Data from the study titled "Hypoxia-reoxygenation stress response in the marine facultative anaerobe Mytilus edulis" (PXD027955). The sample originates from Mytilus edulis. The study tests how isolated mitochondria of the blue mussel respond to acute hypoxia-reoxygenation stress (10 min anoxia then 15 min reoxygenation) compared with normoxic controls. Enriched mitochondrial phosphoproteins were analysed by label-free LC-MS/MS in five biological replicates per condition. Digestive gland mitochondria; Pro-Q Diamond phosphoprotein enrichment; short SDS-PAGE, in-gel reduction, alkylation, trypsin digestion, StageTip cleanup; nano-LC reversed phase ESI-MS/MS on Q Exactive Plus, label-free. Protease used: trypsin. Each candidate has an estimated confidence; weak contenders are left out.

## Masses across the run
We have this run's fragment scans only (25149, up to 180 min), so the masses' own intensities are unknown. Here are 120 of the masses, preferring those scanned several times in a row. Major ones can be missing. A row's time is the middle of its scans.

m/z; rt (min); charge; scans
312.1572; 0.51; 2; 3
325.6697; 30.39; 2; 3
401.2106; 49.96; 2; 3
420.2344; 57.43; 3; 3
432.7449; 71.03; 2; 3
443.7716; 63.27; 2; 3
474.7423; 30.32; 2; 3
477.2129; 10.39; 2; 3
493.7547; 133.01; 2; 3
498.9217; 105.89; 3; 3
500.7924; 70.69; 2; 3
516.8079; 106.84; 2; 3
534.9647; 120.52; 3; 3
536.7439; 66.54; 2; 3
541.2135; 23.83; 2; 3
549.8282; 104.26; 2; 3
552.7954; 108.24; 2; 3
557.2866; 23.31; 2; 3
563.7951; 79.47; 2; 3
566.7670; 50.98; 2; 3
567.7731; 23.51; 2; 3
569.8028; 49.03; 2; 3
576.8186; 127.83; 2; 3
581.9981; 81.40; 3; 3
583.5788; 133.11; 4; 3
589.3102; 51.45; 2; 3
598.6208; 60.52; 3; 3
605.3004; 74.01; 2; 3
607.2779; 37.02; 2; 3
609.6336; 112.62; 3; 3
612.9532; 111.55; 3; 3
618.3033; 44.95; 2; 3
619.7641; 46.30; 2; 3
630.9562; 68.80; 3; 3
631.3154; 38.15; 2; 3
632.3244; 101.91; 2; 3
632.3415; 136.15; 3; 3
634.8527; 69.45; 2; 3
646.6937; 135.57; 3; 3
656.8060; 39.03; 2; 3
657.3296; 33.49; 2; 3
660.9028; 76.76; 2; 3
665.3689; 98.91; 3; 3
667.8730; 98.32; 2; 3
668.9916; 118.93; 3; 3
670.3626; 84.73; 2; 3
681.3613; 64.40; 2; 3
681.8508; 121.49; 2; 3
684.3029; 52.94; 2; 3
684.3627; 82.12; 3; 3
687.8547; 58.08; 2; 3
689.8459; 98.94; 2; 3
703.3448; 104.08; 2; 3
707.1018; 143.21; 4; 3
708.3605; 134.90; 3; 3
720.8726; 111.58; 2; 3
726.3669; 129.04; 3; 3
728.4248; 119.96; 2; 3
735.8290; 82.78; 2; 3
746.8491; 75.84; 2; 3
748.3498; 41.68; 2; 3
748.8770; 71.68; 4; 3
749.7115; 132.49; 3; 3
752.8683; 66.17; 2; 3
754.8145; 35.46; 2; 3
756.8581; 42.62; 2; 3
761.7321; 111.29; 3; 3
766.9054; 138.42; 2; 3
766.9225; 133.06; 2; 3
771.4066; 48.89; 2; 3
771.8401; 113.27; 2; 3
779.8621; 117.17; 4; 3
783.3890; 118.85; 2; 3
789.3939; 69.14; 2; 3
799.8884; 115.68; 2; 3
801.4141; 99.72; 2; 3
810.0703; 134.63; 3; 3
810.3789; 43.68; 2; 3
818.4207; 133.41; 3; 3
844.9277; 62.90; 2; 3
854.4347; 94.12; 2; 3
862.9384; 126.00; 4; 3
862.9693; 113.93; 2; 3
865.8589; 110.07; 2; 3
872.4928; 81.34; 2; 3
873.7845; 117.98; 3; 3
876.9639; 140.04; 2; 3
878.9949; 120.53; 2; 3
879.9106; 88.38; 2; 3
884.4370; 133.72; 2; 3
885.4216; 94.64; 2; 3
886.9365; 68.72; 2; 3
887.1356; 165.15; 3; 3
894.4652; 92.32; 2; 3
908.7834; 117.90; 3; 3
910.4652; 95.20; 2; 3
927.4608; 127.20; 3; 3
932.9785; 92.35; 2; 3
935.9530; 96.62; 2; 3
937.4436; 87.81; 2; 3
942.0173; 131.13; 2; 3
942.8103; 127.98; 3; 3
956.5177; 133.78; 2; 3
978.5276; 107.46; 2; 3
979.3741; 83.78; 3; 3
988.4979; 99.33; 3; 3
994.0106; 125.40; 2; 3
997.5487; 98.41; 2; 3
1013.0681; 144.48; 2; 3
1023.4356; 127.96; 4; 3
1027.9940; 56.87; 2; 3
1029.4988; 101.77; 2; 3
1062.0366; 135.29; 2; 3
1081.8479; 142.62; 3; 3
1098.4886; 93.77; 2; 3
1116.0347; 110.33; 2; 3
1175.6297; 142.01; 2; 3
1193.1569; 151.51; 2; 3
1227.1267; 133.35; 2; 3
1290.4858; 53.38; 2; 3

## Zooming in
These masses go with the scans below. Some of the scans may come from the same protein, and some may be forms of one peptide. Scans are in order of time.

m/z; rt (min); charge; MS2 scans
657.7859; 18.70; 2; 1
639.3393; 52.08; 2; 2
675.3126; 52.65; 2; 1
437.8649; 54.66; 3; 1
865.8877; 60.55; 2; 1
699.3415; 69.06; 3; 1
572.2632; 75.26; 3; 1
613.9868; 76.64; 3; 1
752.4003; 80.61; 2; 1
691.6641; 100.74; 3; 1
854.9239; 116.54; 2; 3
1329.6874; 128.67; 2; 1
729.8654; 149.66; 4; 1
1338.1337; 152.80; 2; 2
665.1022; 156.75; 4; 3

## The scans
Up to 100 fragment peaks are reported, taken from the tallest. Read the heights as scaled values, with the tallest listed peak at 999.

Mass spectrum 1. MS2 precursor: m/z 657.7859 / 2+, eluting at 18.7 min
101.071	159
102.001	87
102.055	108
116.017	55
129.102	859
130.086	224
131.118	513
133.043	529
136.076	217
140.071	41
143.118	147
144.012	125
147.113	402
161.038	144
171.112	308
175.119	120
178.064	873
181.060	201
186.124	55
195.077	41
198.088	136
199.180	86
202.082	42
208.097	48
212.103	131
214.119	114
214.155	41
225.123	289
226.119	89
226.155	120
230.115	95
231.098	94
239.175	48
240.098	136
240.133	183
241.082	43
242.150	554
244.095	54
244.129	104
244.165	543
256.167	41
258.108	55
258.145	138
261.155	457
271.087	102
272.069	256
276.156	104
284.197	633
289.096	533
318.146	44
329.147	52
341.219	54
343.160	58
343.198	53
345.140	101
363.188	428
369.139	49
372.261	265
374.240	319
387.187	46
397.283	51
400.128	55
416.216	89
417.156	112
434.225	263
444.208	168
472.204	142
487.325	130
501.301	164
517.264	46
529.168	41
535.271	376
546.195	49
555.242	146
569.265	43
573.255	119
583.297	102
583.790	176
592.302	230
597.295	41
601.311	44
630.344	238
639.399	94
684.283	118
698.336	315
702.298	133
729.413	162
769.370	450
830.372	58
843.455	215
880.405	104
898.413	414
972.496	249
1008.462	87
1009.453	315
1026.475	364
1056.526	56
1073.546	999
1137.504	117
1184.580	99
Possible peptides:
  C[Carbamidomethyl]QQEAYTASEK (near certain)
From: FERM domain-containing protein 5,FERM domain-containing protein 3 (MEDL_68845, A0A8S3VIJ2)
Peak assignments:
m/z 147.113: y1
m/z 276.156: y2
m/z 363.188: y3
m/z 434.225: y4
m/z 535.271: y5
m/z 698.336: y6
m/z 769.370: y7
m/z 898.413: y8
m/z 1026.475: y9
m/z 289.096: b2
m/z 417.156: b3
m/z 546.195: b4
m/z 129.102: y1-H2O
m/z 130.086: y1-NH3
m/z 258.145: y2-H2O
m/z 416.216: y4-H2O
m/z 517.264: y5-H2O
m/z 880.405: y8-H2O
m/z 1008.462: y9-H2O
m/z 1009.453: y9-NH3
m/z 1137.504: y10-NH3
m/z 271.087: b2-H2O
m/z 272.069: b2-NH3
m/z 400.128: b3-NH3
m/z 529.168: b4-NH3
m/z 133.043: a1
m/z 329.147: internal QEA
m/z 101.071: Q immonium
m/z 102.055: E immonium
m/z 136.076: Y immonium
Likely co-fragmented peptide: IQTENVEEKPK/2 at m/z 657.85, with b2 242.150, y2 244.165, b3 343.198, y3 372.261, y4 501.301, y5 630.344, y6 729.413, y7 843.455, y8 972.496, y9 1073.546

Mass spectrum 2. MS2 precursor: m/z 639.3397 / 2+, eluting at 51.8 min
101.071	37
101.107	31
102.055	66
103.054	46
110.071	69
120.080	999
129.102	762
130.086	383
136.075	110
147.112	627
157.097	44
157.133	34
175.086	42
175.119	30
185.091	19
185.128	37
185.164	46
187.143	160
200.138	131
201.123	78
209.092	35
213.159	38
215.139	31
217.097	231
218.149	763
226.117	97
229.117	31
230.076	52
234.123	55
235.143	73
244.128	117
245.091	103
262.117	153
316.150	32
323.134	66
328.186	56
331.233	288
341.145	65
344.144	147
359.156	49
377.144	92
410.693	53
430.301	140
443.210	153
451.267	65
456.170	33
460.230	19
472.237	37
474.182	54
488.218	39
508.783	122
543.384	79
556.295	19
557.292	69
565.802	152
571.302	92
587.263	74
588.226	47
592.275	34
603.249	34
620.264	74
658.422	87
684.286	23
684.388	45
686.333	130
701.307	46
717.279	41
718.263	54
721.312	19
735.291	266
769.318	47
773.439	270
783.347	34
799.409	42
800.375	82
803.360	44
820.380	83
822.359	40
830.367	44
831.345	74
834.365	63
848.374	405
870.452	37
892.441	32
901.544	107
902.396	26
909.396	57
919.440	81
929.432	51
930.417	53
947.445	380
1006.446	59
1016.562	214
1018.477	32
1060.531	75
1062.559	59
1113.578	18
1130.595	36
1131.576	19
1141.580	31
Possible peptides:
  FNDKDDIVIAK (near certain)
From: Protein disulfide-isomerase (MEDL_49254, A0A8S3TYR7)
Peak assignments:
m/z 147.112: y1
m/z 218.149: y2
m/z 331.233: y3
m/z 430.301: y4
m/z 543.384: y5
m/z 773.439: y7
m/z 451.267: y8++
m/z 1016.562: y9
m/z 508.783: y9++
m/z 1130.595: y10
m/z 565.802: y10++
m/z 262.117: b2
m/z 377.144: b3
m/z 620.264: b5
m/z 735.291: b6
m/z 848.374: b7
m/z 947.445: b8
m/z 1060.531: b9
m/z 1131.576: b10
m/z 129.102: y1-H2O
m/z 130.086: y1-NH3
m/z 200.138: y2-H2O
m/z 201.123: y2-NH3
m/z 245.091: b2-NH3
m/z 488.218: b4-NH3
m/z 717.279: b6-H2O
m/z 718.263: b6-NH3
m/z 830.367: b7-H2O
m/z 831.345: b7-NH3
m/z 929.432: b8-H2O
m/z 930.417: b8-NH3
m/z 234.123: a2
m/z 820.380: a7
m/z 157.133: internal IA-CO
m/z 185.128: internal IA
m/z 185.164: internal IV-CO
m/z 213.159: internal IV
m/z 229.117: internal DI
m/z 230.076: internal ND
m/z 244.128: internal DK
m/z 328.186: internal DIV
m/z 344.144: internal DDI
m/z 359.156: internal DKD
m/z 443.210: internal DDIV
m/z 472.237: internal KDDI
m/z 474.182: internal DKDD
m/z 101.107: K immonium
m/z 120.080: F immonium

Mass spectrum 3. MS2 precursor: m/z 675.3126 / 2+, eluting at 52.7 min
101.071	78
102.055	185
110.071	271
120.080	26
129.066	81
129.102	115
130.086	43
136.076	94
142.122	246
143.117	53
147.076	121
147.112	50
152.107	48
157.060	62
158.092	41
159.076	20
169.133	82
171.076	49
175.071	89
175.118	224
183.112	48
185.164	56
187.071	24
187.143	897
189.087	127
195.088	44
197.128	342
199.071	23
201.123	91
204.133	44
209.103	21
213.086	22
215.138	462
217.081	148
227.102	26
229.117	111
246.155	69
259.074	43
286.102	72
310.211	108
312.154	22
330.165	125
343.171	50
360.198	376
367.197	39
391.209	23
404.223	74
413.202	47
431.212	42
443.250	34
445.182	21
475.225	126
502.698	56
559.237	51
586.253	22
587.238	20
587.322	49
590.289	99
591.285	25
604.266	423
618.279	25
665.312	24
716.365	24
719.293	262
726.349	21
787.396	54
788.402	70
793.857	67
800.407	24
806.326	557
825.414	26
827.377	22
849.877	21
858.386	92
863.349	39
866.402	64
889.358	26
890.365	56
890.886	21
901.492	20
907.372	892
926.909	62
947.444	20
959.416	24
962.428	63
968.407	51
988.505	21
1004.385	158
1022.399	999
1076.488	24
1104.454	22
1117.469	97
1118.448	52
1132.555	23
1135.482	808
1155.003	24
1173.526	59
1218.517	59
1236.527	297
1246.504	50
Possible peptides:
  ITLDTSDEDNAR (near certain)
From: Protein disulfide-isomerase (MEDL_49254, A0A8S3TYR7)
Peak assignments:
m/z 175.118: y1
m/z 246.155: y2
m/z 360.198: y3
m/z 475.225: y4
m/z 604.266: y5
m/z 719.293: y6
m/z 806.326: y7
m/z 907.372: y8
m/z 1022.399: y9
m/z 1135.482: y10
m/z 1236.527: y11
m/z 215.138: b2
m/z 443.250: b4
m/z 158.092: y1-NH3
m/z 343.171: y3-NH3
m/z 586.253: y5-H2O
m/z 587.238: y5-NH3
m/z 889.358: y8-H2O
m/z 445.182: y8-H2O++
m/z 1004.385: y9-H2O
m/z 502.698: y9-H2O++
m/z 1117.469: y10-H2O
m/z 1118.448: y10-NH3
m/z 559.237: y10-H2O++
m/z 1218.517: y11-H2O
m/z 197.128: b2-H2O
m/z 310.211: b3-H2O
m/z 187.143: a2
m/z 171.076: internal TS-H2O
m/z 189.087: internal TS
m/z 199.071: internal DT-H2O
m/z 201.123: internal LD-CO
m/z 217.081: internal DT
m/z 229.117: internal LD
m/z 312.154: internal TLD-H2O
m/z 330.165: internal TLD
m/z 431.212: internal TLDT
m/z 102.055: E immonium

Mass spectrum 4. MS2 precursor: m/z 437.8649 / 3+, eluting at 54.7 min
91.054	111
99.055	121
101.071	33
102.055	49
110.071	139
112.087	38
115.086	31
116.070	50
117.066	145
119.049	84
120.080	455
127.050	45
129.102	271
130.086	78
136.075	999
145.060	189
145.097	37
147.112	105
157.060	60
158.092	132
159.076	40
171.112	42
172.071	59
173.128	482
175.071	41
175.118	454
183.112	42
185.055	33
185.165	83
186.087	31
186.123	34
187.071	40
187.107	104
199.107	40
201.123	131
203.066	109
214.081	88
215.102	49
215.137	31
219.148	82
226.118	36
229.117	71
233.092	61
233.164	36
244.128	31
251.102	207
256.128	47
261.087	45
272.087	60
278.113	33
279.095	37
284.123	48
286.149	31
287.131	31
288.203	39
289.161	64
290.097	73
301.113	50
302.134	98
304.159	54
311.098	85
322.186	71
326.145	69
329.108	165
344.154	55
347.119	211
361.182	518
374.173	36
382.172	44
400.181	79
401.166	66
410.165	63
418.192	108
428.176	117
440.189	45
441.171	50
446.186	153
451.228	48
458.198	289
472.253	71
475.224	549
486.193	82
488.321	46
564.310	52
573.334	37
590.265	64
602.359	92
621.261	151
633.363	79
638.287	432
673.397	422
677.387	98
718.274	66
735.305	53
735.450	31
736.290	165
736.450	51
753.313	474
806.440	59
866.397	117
Possible peptides:
  GSSDVIDYNGER (near certain)
From: Protein disulfide-isomerase (MEDL_49254, A0A8S3TYR7)
Peak assignments:
m/z 175.118: y1
m/z 304.159: y2
m/z 361.182: y3
m/z 475.224: y4
m/z 638.287: y5
m/z 753.313: y6
m/z 866.397: y7
m/z 145.060: b2
m/z 347.119: b4
m/z 446.186: b5
m/z 158.092: y1-NH3
m/z 286.149: y2-H2O
m/z 287.131: y2-NH3
m/z 344.154: y3-NH3
m/z 458.198: y4-NH3
m/z 621.261: y5-NH3
m/z 735.305: y6-H2O
m/z 736.290: y6-NH3
m/z 127.050: b2-H2O
m/z 214.081: b3-H2O
m/z 329.108: b4-H2O
m/z 428.176: b5-H2O
m/z 117.066: a2
m/z 418.192: a5
m/z 157.060: internal SS-H2O
m/z 159.076: internal GE-CO
m/z 172.071: internal NG
m/z 175.071: internal SS
m/z 185.055: internal SD-H2O
m/z 187.071: internal GE
m/z 187.107: internal DV-CO
m/z 201.123: internal ID-CO
m/z 203.066: internal SD
m/z 215.102: internal DV
m/z 229.117: internal ID
m/z 251.102: internal DY-CO
m/z 272.087: internal SSD-H2O
m/z 278.113: internal YN
m/z 279.095: internal DY
m/z 284.123: internal SDV-H2O
m/z 290.097: internal SSD
m/z 301.113: internal NGE
m/z 302.134: internal SDV
m/z 102.055: E immonium
m/z 112.087: R-NH3 immonium
m/z 136.075: Y immonium

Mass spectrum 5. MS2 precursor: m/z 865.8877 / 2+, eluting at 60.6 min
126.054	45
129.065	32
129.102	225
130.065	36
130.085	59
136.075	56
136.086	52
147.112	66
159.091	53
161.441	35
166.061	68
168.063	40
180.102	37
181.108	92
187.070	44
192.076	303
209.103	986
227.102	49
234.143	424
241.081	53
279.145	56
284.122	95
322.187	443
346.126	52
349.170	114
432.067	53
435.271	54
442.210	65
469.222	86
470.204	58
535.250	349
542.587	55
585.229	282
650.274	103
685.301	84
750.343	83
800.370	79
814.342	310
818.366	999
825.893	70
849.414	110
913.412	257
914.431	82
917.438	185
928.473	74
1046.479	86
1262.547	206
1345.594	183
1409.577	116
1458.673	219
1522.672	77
Possible peptides:
  AHLM[Oxidation]SEEVPADWDSK (near certain)
From: Protein disulfide-isomerase (MEDL_49254, A0A8S3TYR7)
Peak assignments:
m/z 147.112: y1
m/z 234.143: y2
m/z 349.170: y3
m/z 535.250: y4
m/z 650.274: y5
m/z 818.366: y7
m/z 917.438: y8
m/z 1046.479: y9
m/z 1262.547: y11
m/z 1409.577: y12
m/z 1522.672: y13
m/z 209.103: b2
m/z 322.187: b3
m/z 469.222: b4
m/z 685.301: b6
m/z 814.342: b7
m/z 913.412: b8
m/z 129.102: y1-H2O
m/z 130.085: y1-NH3
m/z 1345.594: y12-CH4SO
m/z 1458.673: y13-CH4SO
m/z 750.343: b7-CH4SO
m/z 849.414: b8-CH4SO
m/z 181.108: a2
m/z 187.070: internal AD
m/z 284.122: internal PAD
m/z 346.126: internal SEE
m/z 470.204: internal PADW
m/z 585.229: internal PADWD
m/z 159.091: W immonium

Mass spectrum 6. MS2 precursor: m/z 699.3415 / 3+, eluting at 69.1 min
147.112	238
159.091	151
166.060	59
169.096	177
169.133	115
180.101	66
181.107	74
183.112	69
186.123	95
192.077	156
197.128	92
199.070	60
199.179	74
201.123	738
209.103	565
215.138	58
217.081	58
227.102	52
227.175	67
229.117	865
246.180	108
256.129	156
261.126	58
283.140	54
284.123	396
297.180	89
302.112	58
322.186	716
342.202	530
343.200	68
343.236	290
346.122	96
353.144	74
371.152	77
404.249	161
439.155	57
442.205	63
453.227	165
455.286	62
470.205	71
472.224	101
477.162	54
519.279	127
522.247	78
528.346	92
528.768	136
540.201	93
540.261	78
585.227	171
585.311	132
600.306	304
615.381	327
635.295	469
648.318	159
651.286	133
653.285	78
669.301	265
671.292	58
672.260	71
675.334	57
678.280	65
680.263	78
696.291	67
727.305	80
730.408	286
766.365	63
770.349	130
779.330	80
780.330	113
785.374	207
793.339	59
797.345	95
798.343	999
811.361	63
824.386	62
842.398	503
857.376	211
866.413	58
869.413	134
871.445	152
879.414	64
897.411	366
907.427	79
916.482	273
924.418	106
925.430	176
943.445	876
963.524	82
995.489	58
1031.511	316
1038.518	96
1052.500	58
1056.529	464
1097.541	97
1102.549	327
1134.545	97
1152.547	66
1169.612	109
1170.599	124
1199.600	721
Relative to scan 5, this peptide measures about 365.24 Da heavier. Shared peaks include scan 5's b2, b3 and y1.
Possible peptides:
  AHLMSEEVPADWDSK[Carbamidomethyl]PVK (very likely)
From: Protein disulfide-isomerase (MEDL_49254, A0A8S3TYR7)
Peak assignments:
m/z 147.112: y1
m/z 246.180: y2
m/z 343.236: y3
m/z 528.346: y4
m/z 615.381: y5
m/z 730.408: y6
m/z 916.482: y7
m/z 1031.511: y8
m/z 1102.549: y9
m/z 1199.600: y10
m/z 600.306: y10++
m/z 209.103: b2
m/z 322.186: b3
m/z 453.227: b4
m/z 540.261: b5
m/z 669.301: b6
m/z 798.343: b7
m/z 897.411: b8
m/z 522.247: b5-H2O
m/z 651.286: b6-H2O
m/z 780.330: b7-H2O
m/z 181.107: a2
m/z 770.349: a7
m/z 869.413: a8
m/z 284.123: internal PAD
m/z 346.122: internal SEE
m/z 470.205: internal PADW
m/z 477.162: internal MSEE
m/z 585.227: internal PADWD
m/z 672.260: internal PADWDS
m/z 159.091: W immonium

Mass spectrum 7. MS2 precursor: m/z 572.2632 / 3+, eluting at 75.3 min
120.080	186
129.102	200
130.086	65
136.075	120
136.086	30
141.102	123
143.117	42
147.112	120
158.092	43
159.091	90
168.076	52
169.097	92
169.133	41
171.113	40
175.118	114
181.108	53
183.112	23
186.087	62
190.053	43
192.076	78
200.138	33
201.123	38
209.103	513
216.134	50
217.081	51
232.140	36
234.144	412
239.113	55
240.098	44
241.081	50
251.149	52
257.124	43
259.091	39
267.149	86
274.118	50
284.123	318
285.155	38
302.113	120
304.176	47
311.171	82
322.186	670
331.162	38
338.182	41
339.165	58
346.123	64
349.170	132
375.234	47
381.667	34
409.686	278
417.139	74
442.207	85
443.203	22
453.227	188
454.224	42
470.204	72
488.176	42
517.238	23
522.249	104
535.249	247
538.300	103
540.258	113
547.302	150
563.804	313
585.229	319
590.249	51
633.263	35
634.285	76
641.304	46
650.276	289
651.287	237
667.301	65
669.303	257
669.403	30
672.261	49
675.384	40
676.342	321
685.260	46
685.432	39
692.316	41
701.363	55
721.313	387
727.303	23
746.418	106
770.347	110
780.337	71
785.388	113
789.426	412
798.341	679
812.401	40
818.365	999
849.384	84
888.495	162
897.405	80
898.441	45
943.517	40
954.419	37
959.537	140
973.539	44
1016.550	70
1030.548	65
Against scan 5, this peptide measures about 15.99 Da lighter. Recurring here: that scan's b2, b3, y1, y2, y3, y4, y5 and y7. Moved by the same mass: that scan's b4 to 453.227, b6 to 669.303, b7 to 798.341, b8 to 897.405.
Possible peptides:
  AHLMSEEVPADWDSK (near certain)
From: Protein disulfide-isomerase (MEDL_49254, A0A8S3TYR7)
Peak assignments:
m/z 147.112: y1
m/z 234.144: y2
m/z 349.170: y3
m/z 535.249: y4
m/z 650.276: y5
m/z 721.313: y6
m/z 818.365: y7
m/z 409.686: y7++
m/z 209.103: b2
m/z 322.186: b3
m/z 453.227: b4
m/z 540.258: b5
m/z 669.303: b6
m/z 798.341: b7
m/z 897.405: b8
m/z 129.102: y1-H2O
m/z 130.086: y1-NH3
m/z 216.134: y2-H2O
m/z 331.162: y3-H2O
m/z 517.238: y4-H2O
m/z 304.176: b3-H2O
m/z 522.249: b5-H2O
m/z 651.287: b6-H2O
m/z 780.337: b7-H2O
m/z 181.108: a2
m/z 641.304: a6
m/z 770.347: a7
m/z 141.102: internal PA-CO
m/z 169.097: internal PA
m/z 217.081: internal SE
m/z 241.081: internal EE-H2O
m/z 251.149: internal HL
m/z 259.091: internal EE
m/z 274.118: internal DW-CO
m/z 284.123: internal PAD
m/z 302.113: internal DW
m/z 346.123: internal SEE
m/z 417.139: internal DWD
m/z 470.204: internal PADW
m/z 488.176: internal ADWD
m/z 585.229: internal PADWD
m/z 672.261: internal PADWDS
m/z 159.091: W immonium

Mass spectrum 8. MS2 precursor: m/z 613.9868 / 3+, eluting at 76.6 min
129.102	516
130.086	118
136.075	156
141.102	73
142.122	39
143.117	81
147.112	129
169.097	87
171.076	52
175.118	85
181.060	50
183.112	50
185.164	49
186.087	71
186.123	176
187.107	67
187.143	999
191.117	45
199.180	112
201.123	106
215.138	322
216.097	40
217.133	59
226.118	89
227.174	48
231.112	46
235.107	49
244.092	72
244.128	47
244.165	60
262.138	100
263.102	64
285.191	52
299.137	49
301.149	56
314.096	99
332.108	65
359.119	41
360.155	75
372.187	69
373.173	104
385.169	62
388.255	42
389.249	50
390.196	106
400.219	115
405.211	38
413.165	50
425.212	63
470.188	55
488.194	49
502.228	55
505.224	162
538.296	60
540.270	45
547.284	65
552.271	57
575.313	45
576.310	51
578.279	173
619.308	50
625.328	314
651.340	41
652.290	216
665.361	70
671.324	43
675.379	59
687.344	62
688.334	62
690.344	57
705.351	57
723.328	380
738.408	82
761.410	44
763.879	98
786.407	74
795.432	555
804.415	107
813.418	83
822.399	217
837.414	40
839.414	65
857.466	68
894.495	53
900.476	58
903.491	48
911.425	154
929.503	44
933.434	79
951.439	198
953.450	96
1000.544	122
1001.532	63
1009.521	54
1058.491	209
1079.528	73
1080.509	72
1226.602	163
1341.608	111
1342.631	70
Possible peptides:
  TLVGKN[Deamidated]FKEVAFDQDK (very likely)
From: Protein disulfide-isomerase (MEDL_49254, A0A8S3TYR7)
Peak assignments:
m/z 147.112: y1
m/z 262.138: y2
m/z 390.196: y3
m/z 505.224: y4
m/z 652.290: y5
m/z 723.328: y6
m/z 822.399: y7
m/z 951.439: y8
m/z 1079.528: y9
m/z 540.270: y9++
m/z 1226.602: y10
m/z 1341.608: y11
m/z 671.324: y11++
m/z 763.879: y13++
m/z 813.418: y14++
m/z 215.138: b2
m/z 761.410: b7
m/z 129.102: y1-H2O
m/z 130.086: y1-NH3
m/z 244.128: y2-H2O
m/z 372.187: y3-H2O
m/z 373.173: y3-NH3
m/z 488.194: y4-NH3
m/z 933.434: y8-H2O
m/z 804.415: y14-H2O++
m/z 1000.544: b9-H2O
m/z 1001.532: b9-NH3
m/z 187.143: a2
m/z 186.123: internal GK
m/z 216.097: internal DQ-CO
m/z 235.107: internal N[Deamidated]F-CO
m/z 244.092: internal DQ
m/z 263.102: internal N[Deamidated]F
m/z 285.191: internal VGK
m/z 301.149: internal GKN[Deamidated]
m/z 359.119: internal DQD
m/z 400.219: internal VGKN[Deamidated]
m/z 405.211: internal FKE

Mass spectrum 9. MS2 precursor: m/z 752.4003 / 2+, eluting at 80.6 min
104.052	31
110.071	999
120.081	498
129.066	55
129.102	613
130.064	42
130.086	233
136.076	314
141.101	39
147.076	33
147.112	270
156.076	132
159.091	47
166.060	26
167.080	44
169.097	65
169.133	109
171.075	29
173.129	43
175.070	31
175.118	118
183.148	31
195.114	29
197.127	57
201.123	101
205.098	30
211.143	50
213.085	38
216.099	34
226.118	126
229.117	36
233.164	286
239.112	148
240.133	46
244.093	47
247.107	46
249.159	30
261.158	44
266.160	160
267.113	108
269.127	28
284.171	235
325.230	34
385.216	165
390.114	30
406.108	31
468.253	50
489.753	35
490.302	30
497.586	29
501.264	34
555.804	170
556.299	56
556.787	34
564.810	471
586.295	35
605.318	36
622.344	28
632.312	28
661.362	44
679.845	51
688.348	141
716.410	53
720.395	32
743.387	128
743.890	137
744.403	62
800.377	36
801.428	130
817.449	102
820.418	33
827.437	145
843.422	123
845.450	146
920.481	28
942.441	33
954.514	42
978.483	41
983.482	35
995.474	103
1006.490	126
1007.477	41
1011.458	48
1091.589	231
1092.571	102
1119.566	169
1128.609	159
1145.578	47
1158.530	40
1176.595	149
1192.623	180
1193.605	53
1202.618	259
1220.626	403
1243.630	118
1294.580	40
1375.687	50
Possible peptides:
  FIDPVRDYITHK (near certain)
From: FERM domain-containing protein 5,FERM domain-containing protein 3 (MEDL_68845, A0A8S3VIJ2)
Peak assignments:
m/z 147.112: y1
m/z 284.171: y2
m/z 385.216: y3
m/z 661.362: y5
m/z 1128.609: y9
m/z 564.810: y9++
m/z 1243.630: y10
m/z 261.158: b2
m/z 843.422: b7
m/z 1006.490: b8
m/z 1119.566: b9
m/z 1220.626: b10
m/z 129.102: y1-H2O
m/z 130.086: y1-NH3
m/z 266.160: y2-H2O
m/z 555.804: y9-H2O++
m/z 556.299: y9-NH3++
m/z 1202.618: b10-H2O
m/z 233.164: a2
m/z 1192.623: a10
m/z 743.387: p-H2O++
m/z 743.890: p-NH3++
m/z 169.133: internal PV-CO
m/z 197.127: internal PV
m/z 201.123: internal ID-CO
m/z 213.085: internal DP
m/z 229.117: internal ID
m/z 239.112: internal TH
m/z 468.253: internal DPVR
m/z 744.403: internal PVRDYI
m/z 110.071: H immonium
m/z 120.081: F immonium
m/z 136.076: Y immonium

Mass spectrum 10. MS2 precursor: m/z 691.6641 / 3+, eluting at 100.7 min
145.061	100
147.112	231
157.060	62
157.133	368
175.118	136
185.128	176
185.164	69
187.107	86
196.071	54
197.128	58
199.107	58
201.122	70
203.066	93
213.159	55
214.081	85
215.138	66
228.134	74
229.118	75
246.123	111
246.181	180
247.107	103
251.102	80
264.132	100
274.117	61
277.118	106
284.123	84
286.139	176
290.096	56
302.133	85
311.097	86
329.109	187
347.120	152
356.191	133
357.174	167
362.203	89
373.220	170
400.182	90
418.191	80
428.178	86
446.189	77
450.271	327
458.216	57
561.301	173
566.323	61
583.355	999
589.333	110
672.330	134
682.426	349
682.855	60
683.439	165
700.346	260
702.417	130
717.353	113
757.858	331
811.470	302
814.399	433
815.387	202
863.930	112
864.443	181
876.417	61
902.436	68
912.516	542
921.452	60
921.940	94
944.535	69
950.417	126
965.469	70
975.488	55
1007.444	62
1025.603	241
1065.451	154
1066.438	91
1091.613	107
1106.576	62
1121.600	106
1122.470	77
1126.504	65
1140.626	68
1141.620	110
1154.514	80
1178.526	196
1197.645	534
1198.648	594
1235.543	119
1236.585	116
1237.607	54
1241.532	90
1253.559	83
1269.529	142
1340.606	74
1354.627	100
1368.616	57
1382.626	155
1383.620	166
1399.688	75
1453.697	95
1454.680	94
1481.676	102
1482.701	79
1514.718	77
Compared with scan 4, the neutral mass is about 761.40 Da heavier. The peaks in common include scan 4's b2, b4 and b5. Shifted by that mass: that scan's y5 to 1399.688 (y12 here), y6 to 1514.718 (y13 here).
Possible peptides:
  GSSDVIDYN[Deamidated]GERTLDGFVK (near certain)
From: Protein disulfide-isomerase (MEDL_49254, A0A8S3TYR7)
Peak assignments:
m/z 147.112: y1
m/z 246.181: y2
m/z 197.128: y3++
m/z 450.271: y4
m/z 1121.600: y10
m/z 561.301: y10++
m/z 1399.688: y12
m/z 700.346: y12++
m/z 1514.718: y13
m/z 757.858: y13++
m/z 814.399: y14++
m/z 863.930: y15++
m/z 921.452: y16++
m/z 145.061: b2
m/z 347.120: b4
m/z 446.189: b5
m/z 214.081: b3-H2O
m/z 329.109: b4-H2O
m/z 428.178: b5-H2O
m/z 418.191: a5
m/z 284.123: internal SDV-H2O
m/z 286.139: internal LDG
m/z 290.096: internal SSD
m/z 302.133: internal SDV

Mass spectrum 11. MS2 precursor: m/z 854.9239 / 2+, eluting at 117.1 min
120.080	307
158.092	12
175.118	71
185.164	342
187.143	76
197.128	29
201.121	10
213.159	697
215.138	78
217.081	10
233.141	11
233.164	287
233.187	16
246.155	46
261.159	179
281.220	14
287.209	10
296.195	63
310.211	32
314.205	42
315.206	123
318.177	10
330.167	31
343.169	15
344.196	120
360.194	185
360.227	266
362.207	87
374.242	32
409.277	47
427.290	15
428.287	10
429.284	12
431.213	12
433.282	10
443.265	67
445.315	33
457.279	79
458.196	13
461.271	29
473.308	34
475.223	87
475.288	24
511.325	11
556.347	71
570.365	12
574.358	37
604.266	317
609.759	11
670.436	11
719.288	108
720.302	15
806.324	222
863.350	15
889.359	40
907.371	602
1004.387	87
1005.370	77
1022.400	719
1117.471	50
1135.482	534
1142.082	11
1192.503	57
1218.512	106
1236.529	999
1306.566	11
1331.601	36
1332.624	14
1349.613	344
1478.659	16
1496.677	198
Compared with scan 3, the neutral mass is about 359.22 Da heavier. Shared peaks include that scan's y4, y5, y6, y7, y8, y9, y10 and y11. Moved by the same mass: scan 3's b2 to 574.358 (b5 here).
Possible peptides:
  VLFITLDTSDEDNAR (near certain)
From: Protein disulfide-isomerase (MEDL_49254, A0A8S3TYR7)
Peak assignments:
m/z 175.118: y1
m/z 246.155: y2
m/z 360.194: y3
m/z 475.223: y4
m/z 604.266: y5
m/z 719.288: y6
m/z 806.324: y7
m/z 907.371: y8
m/z 1022.400: y9
m/z 1135.482: y10
m/z 1236.529: y11
m/z 1349.613: y12
m/z 1496.677: y13
m/z 213.159: b2
m/z 360.227: b3
m/z 473.308: b4
m/z 574.358: b5
m/z 158.092: y1-NH3
m/z 343.169: y3-NH3
m/z 458.196: y4-NH3
m/z 889.359: y8-H2O
m/z 1004.387: y9-H2O
m/z 1005.370: y9-NH3
m/z 1117.471: y10-H2O
m/z 1218.512: y11-H2O
m/z 609.759: y11-H2O++
m/z 1331.601: y12-H2O
m/z 1478.659: y13-H2O
m/z 556.347: b5-H2O
m/z 185.164: a2
m/z 445.315: a4
m/z 187.143: internal IT-CO
m/z 197.128: internal IT-H2O
m/z 215.138: internal IT
m/z 217.081: internal DT
m/z 233.164: internal LF-CO
m/z 261.159: internal LF
m/z 330.167: internal TLD
m/z 344.196: internal FIT-H2O
m/z 362.207: internal FIT
m/z 374.242: internal LFI
m/z 431.213: internal TLDT
m/z 475.288: internal LFIT
m/z 120.080: F immonium

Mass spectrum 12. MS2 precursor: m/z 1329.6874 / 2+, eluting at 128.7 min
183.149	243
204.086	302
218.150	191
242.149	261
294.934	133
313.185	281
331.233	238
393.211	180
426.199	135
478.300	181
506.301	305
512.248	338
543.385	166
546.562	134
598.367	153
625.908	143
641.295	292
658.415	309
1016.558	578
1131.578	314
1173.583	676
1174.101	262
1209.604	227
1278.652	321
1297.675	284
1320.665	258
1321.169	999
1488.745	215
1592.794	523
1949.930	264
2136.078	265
Compared with scan 2, the neutral mass is about 1380.70 Da heavier. Shared peaks include that scan's y2, y3, y5 and y9.
Possible peptides:
  QLAPIWDELGEKFN[Deamidated]DKDDIVIAK (near certain)
From: Protein disulfide-isomerase (MEDL_49254, A0A8S3TYR7)
Peak assignments:
m/z 218.150: y2
m/z 331.233: y3
m/z 543.385: y5
m/z 658.415: y6
m/z 1016.558: y9
m/z 1131.578: y10
m/z 1278.652: y11
m/z 1592.794: y14
m/z 1173.583: y20++
m/z 242.149: b2
m/z 313.185: b3
m/z 393.211: b4-NH3
m/z 506.301: b5-NH3
m/z 1320.665: p-H2O++
m/z 1321.169: p-NH3++
m/z 512.248: internal PIWD
m/z 641.295: internal PIWDE

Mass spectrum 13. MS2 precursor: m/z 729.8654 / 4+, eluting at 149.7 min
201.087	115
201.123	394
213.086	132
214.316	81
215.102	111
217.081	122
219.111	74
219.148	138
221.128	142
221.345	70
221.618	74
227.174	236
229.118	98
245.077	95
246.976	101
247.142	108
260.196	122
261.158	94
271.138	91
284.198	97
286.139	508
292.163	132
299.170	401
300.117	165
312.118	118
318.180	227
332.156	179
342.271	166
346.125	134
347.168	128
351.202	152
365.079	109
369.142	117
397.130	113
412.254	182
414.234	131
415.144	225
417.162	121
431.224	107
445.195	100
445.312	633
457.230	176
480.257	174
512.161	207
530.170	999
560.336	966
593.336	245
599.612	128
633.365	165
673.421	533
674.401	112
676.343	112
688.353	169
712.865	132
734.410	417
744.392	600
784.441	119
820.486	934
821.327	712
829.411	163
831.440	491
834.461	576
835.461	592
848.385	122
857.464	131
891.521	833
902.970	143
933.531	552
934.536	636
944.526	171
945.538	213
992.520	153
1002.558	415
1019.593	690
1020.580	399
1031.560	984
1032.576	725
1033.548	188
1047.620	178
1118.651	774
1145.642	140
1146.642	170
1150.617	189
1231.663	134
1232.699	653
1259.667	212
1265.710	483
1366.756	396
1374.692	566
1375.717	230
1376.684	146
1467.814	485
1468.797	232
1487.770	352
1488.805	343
Possible peptides:
  YKPDSDDLSEEAVTTFVQAFLDGKLK (near certain)
From: Protein disulfide-isomerase (MEDL_49254, A0A8S3TYR7)
Peak assignments:
m/z 260.196: y2
m/z 445.312: y4
m/z 560.336: y5
m/z 673.421: y6
m/z 820.486: y7
m/z 891.521: y8
m/z 1019.593: y9
m/z 1118.651: y10
m/z 1265.710: y11
m/z 633.365: y11++
m/z 1366.756: y12
m/z 1467.814: y13
m/z 734.410: y13++
m/z 292.163: b2
m/z 821.327: b7
m/z 1002.558: y9-NH3
m/z 1376.684: b25-H2O++
m/z 286.139: internal LDG
m/z 299.170: internal VQA
m/z 300.117: internal PDS
m/z 346.125: internal SEE
m/z 347.168: internal QAF
m/z 414.234: internal LDGK
m/z 415.144: internal PDSD
m/z 417.162: internal SEEA
m/z 530.170: internal PDSDD

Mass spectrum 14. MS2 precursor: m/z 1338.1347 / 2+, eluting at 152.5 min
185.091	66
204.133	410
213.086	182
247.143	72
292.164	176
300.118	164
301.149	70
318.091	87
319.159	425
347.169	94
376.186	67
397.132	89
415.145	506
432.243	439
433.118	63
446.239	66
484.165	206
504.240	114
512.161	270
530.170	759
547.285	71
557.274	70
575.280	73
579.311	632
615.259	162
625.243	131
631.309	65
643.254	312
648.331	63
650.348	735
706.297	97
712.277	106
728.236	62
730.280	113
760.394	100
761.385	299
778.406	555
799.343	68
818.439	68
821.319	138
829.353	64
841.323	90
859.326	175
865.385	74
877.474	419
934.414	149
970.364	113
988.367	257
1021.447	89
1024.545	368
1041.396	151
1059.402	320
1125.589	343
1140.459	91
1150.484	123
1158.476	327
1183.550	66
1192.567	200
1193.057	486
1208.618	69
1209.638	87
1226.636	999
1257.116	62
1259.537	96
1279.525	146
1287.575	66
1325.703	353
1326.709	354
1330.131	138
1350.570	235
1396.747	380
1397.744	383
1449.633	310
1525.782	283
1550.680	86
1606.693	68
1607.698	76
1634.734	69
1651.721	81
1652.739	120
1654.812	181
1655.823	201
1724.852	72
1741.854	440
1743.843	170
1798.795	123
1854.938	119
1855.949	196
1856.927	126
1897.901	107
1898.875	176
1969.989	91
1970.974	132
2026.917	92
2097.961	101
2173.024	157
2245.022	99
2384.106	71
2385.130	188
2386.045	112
Relative to scan 13, the neutral mass is about 241.18 Da lighter. The peaks in common include scan 13's b2. Moved by the same mass: scan 13's y4 to 204.133 (y2 here), y5 to 319.159 (y3 here), y6 to 432.243 (y4 here), y7 to 579.311 (y5 here), y8 to 650.348 (y6 here).
Possible peptides:
  YKPDSDDLSEEAVTTFVQAFLDGK (near certain)
From: Protein disulfide-isomerase (MEDL_49254, A0A8S3TYR7)
Peak assignments:
m/z 204.133: y2
m/z 319.159: y3
m/z 432.243: y4
m/z 579.311: y5
m/z 650.348: y6
m/z 778.406: y7
m/z 877.474: y8
m/z 1024.545: y9
m/z 1125.589: y10
m/z 1226.636: y11
m/z 1325.703: y12
m/z 1396.747: y13
m/z 1525.782: y14
m/z 1654.812: y15
m/z 1741.854: y16
m/z 1854.938: y17
m/z 2384.106: y22
m/z 292.164: b2
m/z 504.240: b4
m/z 706.297: b6
m/z 934.414: b8
m/z 1021.447: b9
m/z 1150.484: b10
m/z 1279.525: b11
m/z 1350.570: b12
m/z 1449.633: b13
m/z 1550.680: b14
m/z 1651.721: b15
m/z 1798.795: b16
m/z 301.149: y3-H2O
m/z 760.394: y7-H2O
m/z 761.385: y7-NH3
m/z 1208.618: y11-H2O
m/z 1183.550: y22-H2O++
m/z 185.091: internal PD-CO
m/z 213.086: internal PD
m/z 247.143: internal FV
m/z 300.118: internal PDS
m/z 318.091: internal DSD
m/z 347.169: internal QAF
m/z 376.186: internal FLD
m/z 415.145: internal PDSD
m/z 433.118: internal DSDD
m/z 446.239: internal FVQA
m/z 530.170: internal PDSDD
m/z 643.254: internal PDSDDL
m/z 1326.709: y12 13C
m/z 1397.744: y13 13C
m/z 1655.823: y15 13C
m/z 1855.949: y17 13C
m/z 2385.130: y22 13C

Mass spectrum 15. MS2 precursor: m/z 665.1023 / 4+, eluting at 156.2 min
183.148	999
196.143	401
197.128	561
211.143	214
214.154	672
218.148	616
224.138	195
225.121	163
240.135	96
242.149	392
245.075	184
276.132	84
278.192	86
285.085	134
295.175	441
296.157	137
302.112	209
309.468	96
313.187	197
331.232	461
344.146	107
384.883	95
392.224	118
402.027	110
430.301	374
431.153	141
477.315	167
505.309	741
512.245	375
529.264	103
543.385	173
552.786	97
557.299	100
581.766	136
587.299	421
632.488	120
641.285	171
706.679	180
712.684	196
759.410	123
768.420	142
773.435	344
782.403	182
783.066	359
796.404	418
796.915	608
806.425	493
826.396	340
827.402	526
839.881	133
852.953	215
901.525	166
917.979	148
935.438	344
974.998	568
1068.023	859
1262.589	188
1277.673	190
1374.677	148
Compared with scan 12, this peptide measures about 0.98 Da lighter. Recurring here: that scan's b2, b3, y2, y3 and y5. Moved by the same mass: scan 12's y11 to 1277.673.
Possible peptides:
  QLAPIWDELGEKFNDKDDIVIAK (near certain)
From: Protein disulfide-isomerase (MEDL_49254, A0A8S3TYR7)
Peak assignments:
m/z 218.148: y2
m/z 331.232: y3
m/z 430.301: y4
m/z 543.385: y5
m/z 773.435: y7
m/z 901.525: y8
m/z 1277.673: y11
m/z 796.404: y14++
m/z 852.953: y15++
m/z 974.998: y17++
m/z 1068.023: y18++
m/z 782.403: y20+++
m/z 242.149: b2
m/z 313.187: b3
m/z 557.299: y10-NH3++
m/z 224.138: b2-H2O
m/z 225.121: b2-NH3
m/z 295.175: b3-H2O
m/z 296.157: b3-NH3
m/z 392.224: b4-H2O
m/z 505.309: b5-H2O
m/z 806.425: b7-H2O
m/z 214.154: a2
m/z 183.148: internal PI-CO
m/z 211.143: internal PI
m/z 245.075: internal DE
m/z 302.112: internal WD
m/z 344.146: internal DDI
m/z 431.153: internal WDE
m/z 512.245: internal PIWD
m/z 641.285: internal PIWDE

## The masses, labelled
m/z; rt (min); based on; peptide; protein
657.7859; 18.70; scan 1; C[Carbamidomethyl]QQEAYTASEK; FERM domain-containing protein 5,FERM domain-containing protein 3 (A0A8S3VIJ2)
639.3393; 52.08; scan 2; FNDKDDIVIAK; Protein disulfide-isomerase (A0A8S3TYR7)
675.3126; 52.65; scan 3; ITLDTSDEDNAR; Protein disulfide-isomerase (A0A8S3TYR7)
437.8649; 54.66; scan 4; GSSDVIDYNGER; Protein disulfide-isomerase (A0A8S3TYR7)
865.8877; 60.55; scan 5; AHLM[Oxidation]SEEVPADWDSK; Protein disulfide-isomerase (A0A8S3TYR7)
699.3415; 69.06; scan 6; AHLMSEEVPADWDSK[Carbamidomethyl]PVK; Protein disulfide-isomerase (A0A8S3TYR7)
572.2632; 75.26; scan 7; AHLMSEEVPADWDSK; Protein disulfide-isomerase (A0A8S3TYR7)
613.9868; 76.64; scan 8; TLVGKN[Deamidated]FKEVAFDQDK; Protein disulfide-isomerase (A0A8S3TYR7)
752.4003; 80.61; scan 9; FIDPVRDYITHK; FERM domain-containing protein 5,FERM domain-containing protein 3 (A0A8S3VIJ2)
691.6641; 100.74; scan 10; GSSDVIDYN[Deamidated]GERTLDGFVK; Protein disulfide-isomerase (A0A8S3TYR7)
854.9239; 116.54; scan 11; VLFITLDTSDEDNAR; Protein disulfide-isomerase (A0A8S3TYR7)
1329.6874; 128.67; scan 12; QLAPIWDELGEKFN[Deamidated]DKDDIVIAK; Protein disulfide-isomerase (A0A8S3TYR7)
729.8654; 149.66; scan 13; YKPDSDDLSEEAVTTFVQAFLDGKLK; Protein disulfide-isomerase (A0A8S3TYR7)
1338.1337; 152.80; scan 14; YKPDSDDLSEEAVTTFVQAFLDGK; Protein disulfide-isomerase (A0A8S3TYR7)
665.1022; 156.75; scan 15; QLAPIWDELGEKFNDKDDIVIAK; Protein disulfide-isomerase (A0A8S3TYR7)

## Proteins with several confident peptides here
- Scans 1 and 9: 2 peptides of FERM domain-containing protein 5,FERM domain-containing protein 3 (MEDL_68845, A0A8S3VIJ2). These scans cover residues 612-622 and 900-911 of its 919 residues.
- Scans 2, 3, 4, 5, 6, 7, 8, 10, 11, 12, 13, 14 and 15: 11 peptides of Protein disulfide-isomerase (MEDL_49254, A0A8S3TYR7). These scans cover residues 282-296, 323-382, 398-420 and 445-463 of its 497 residues.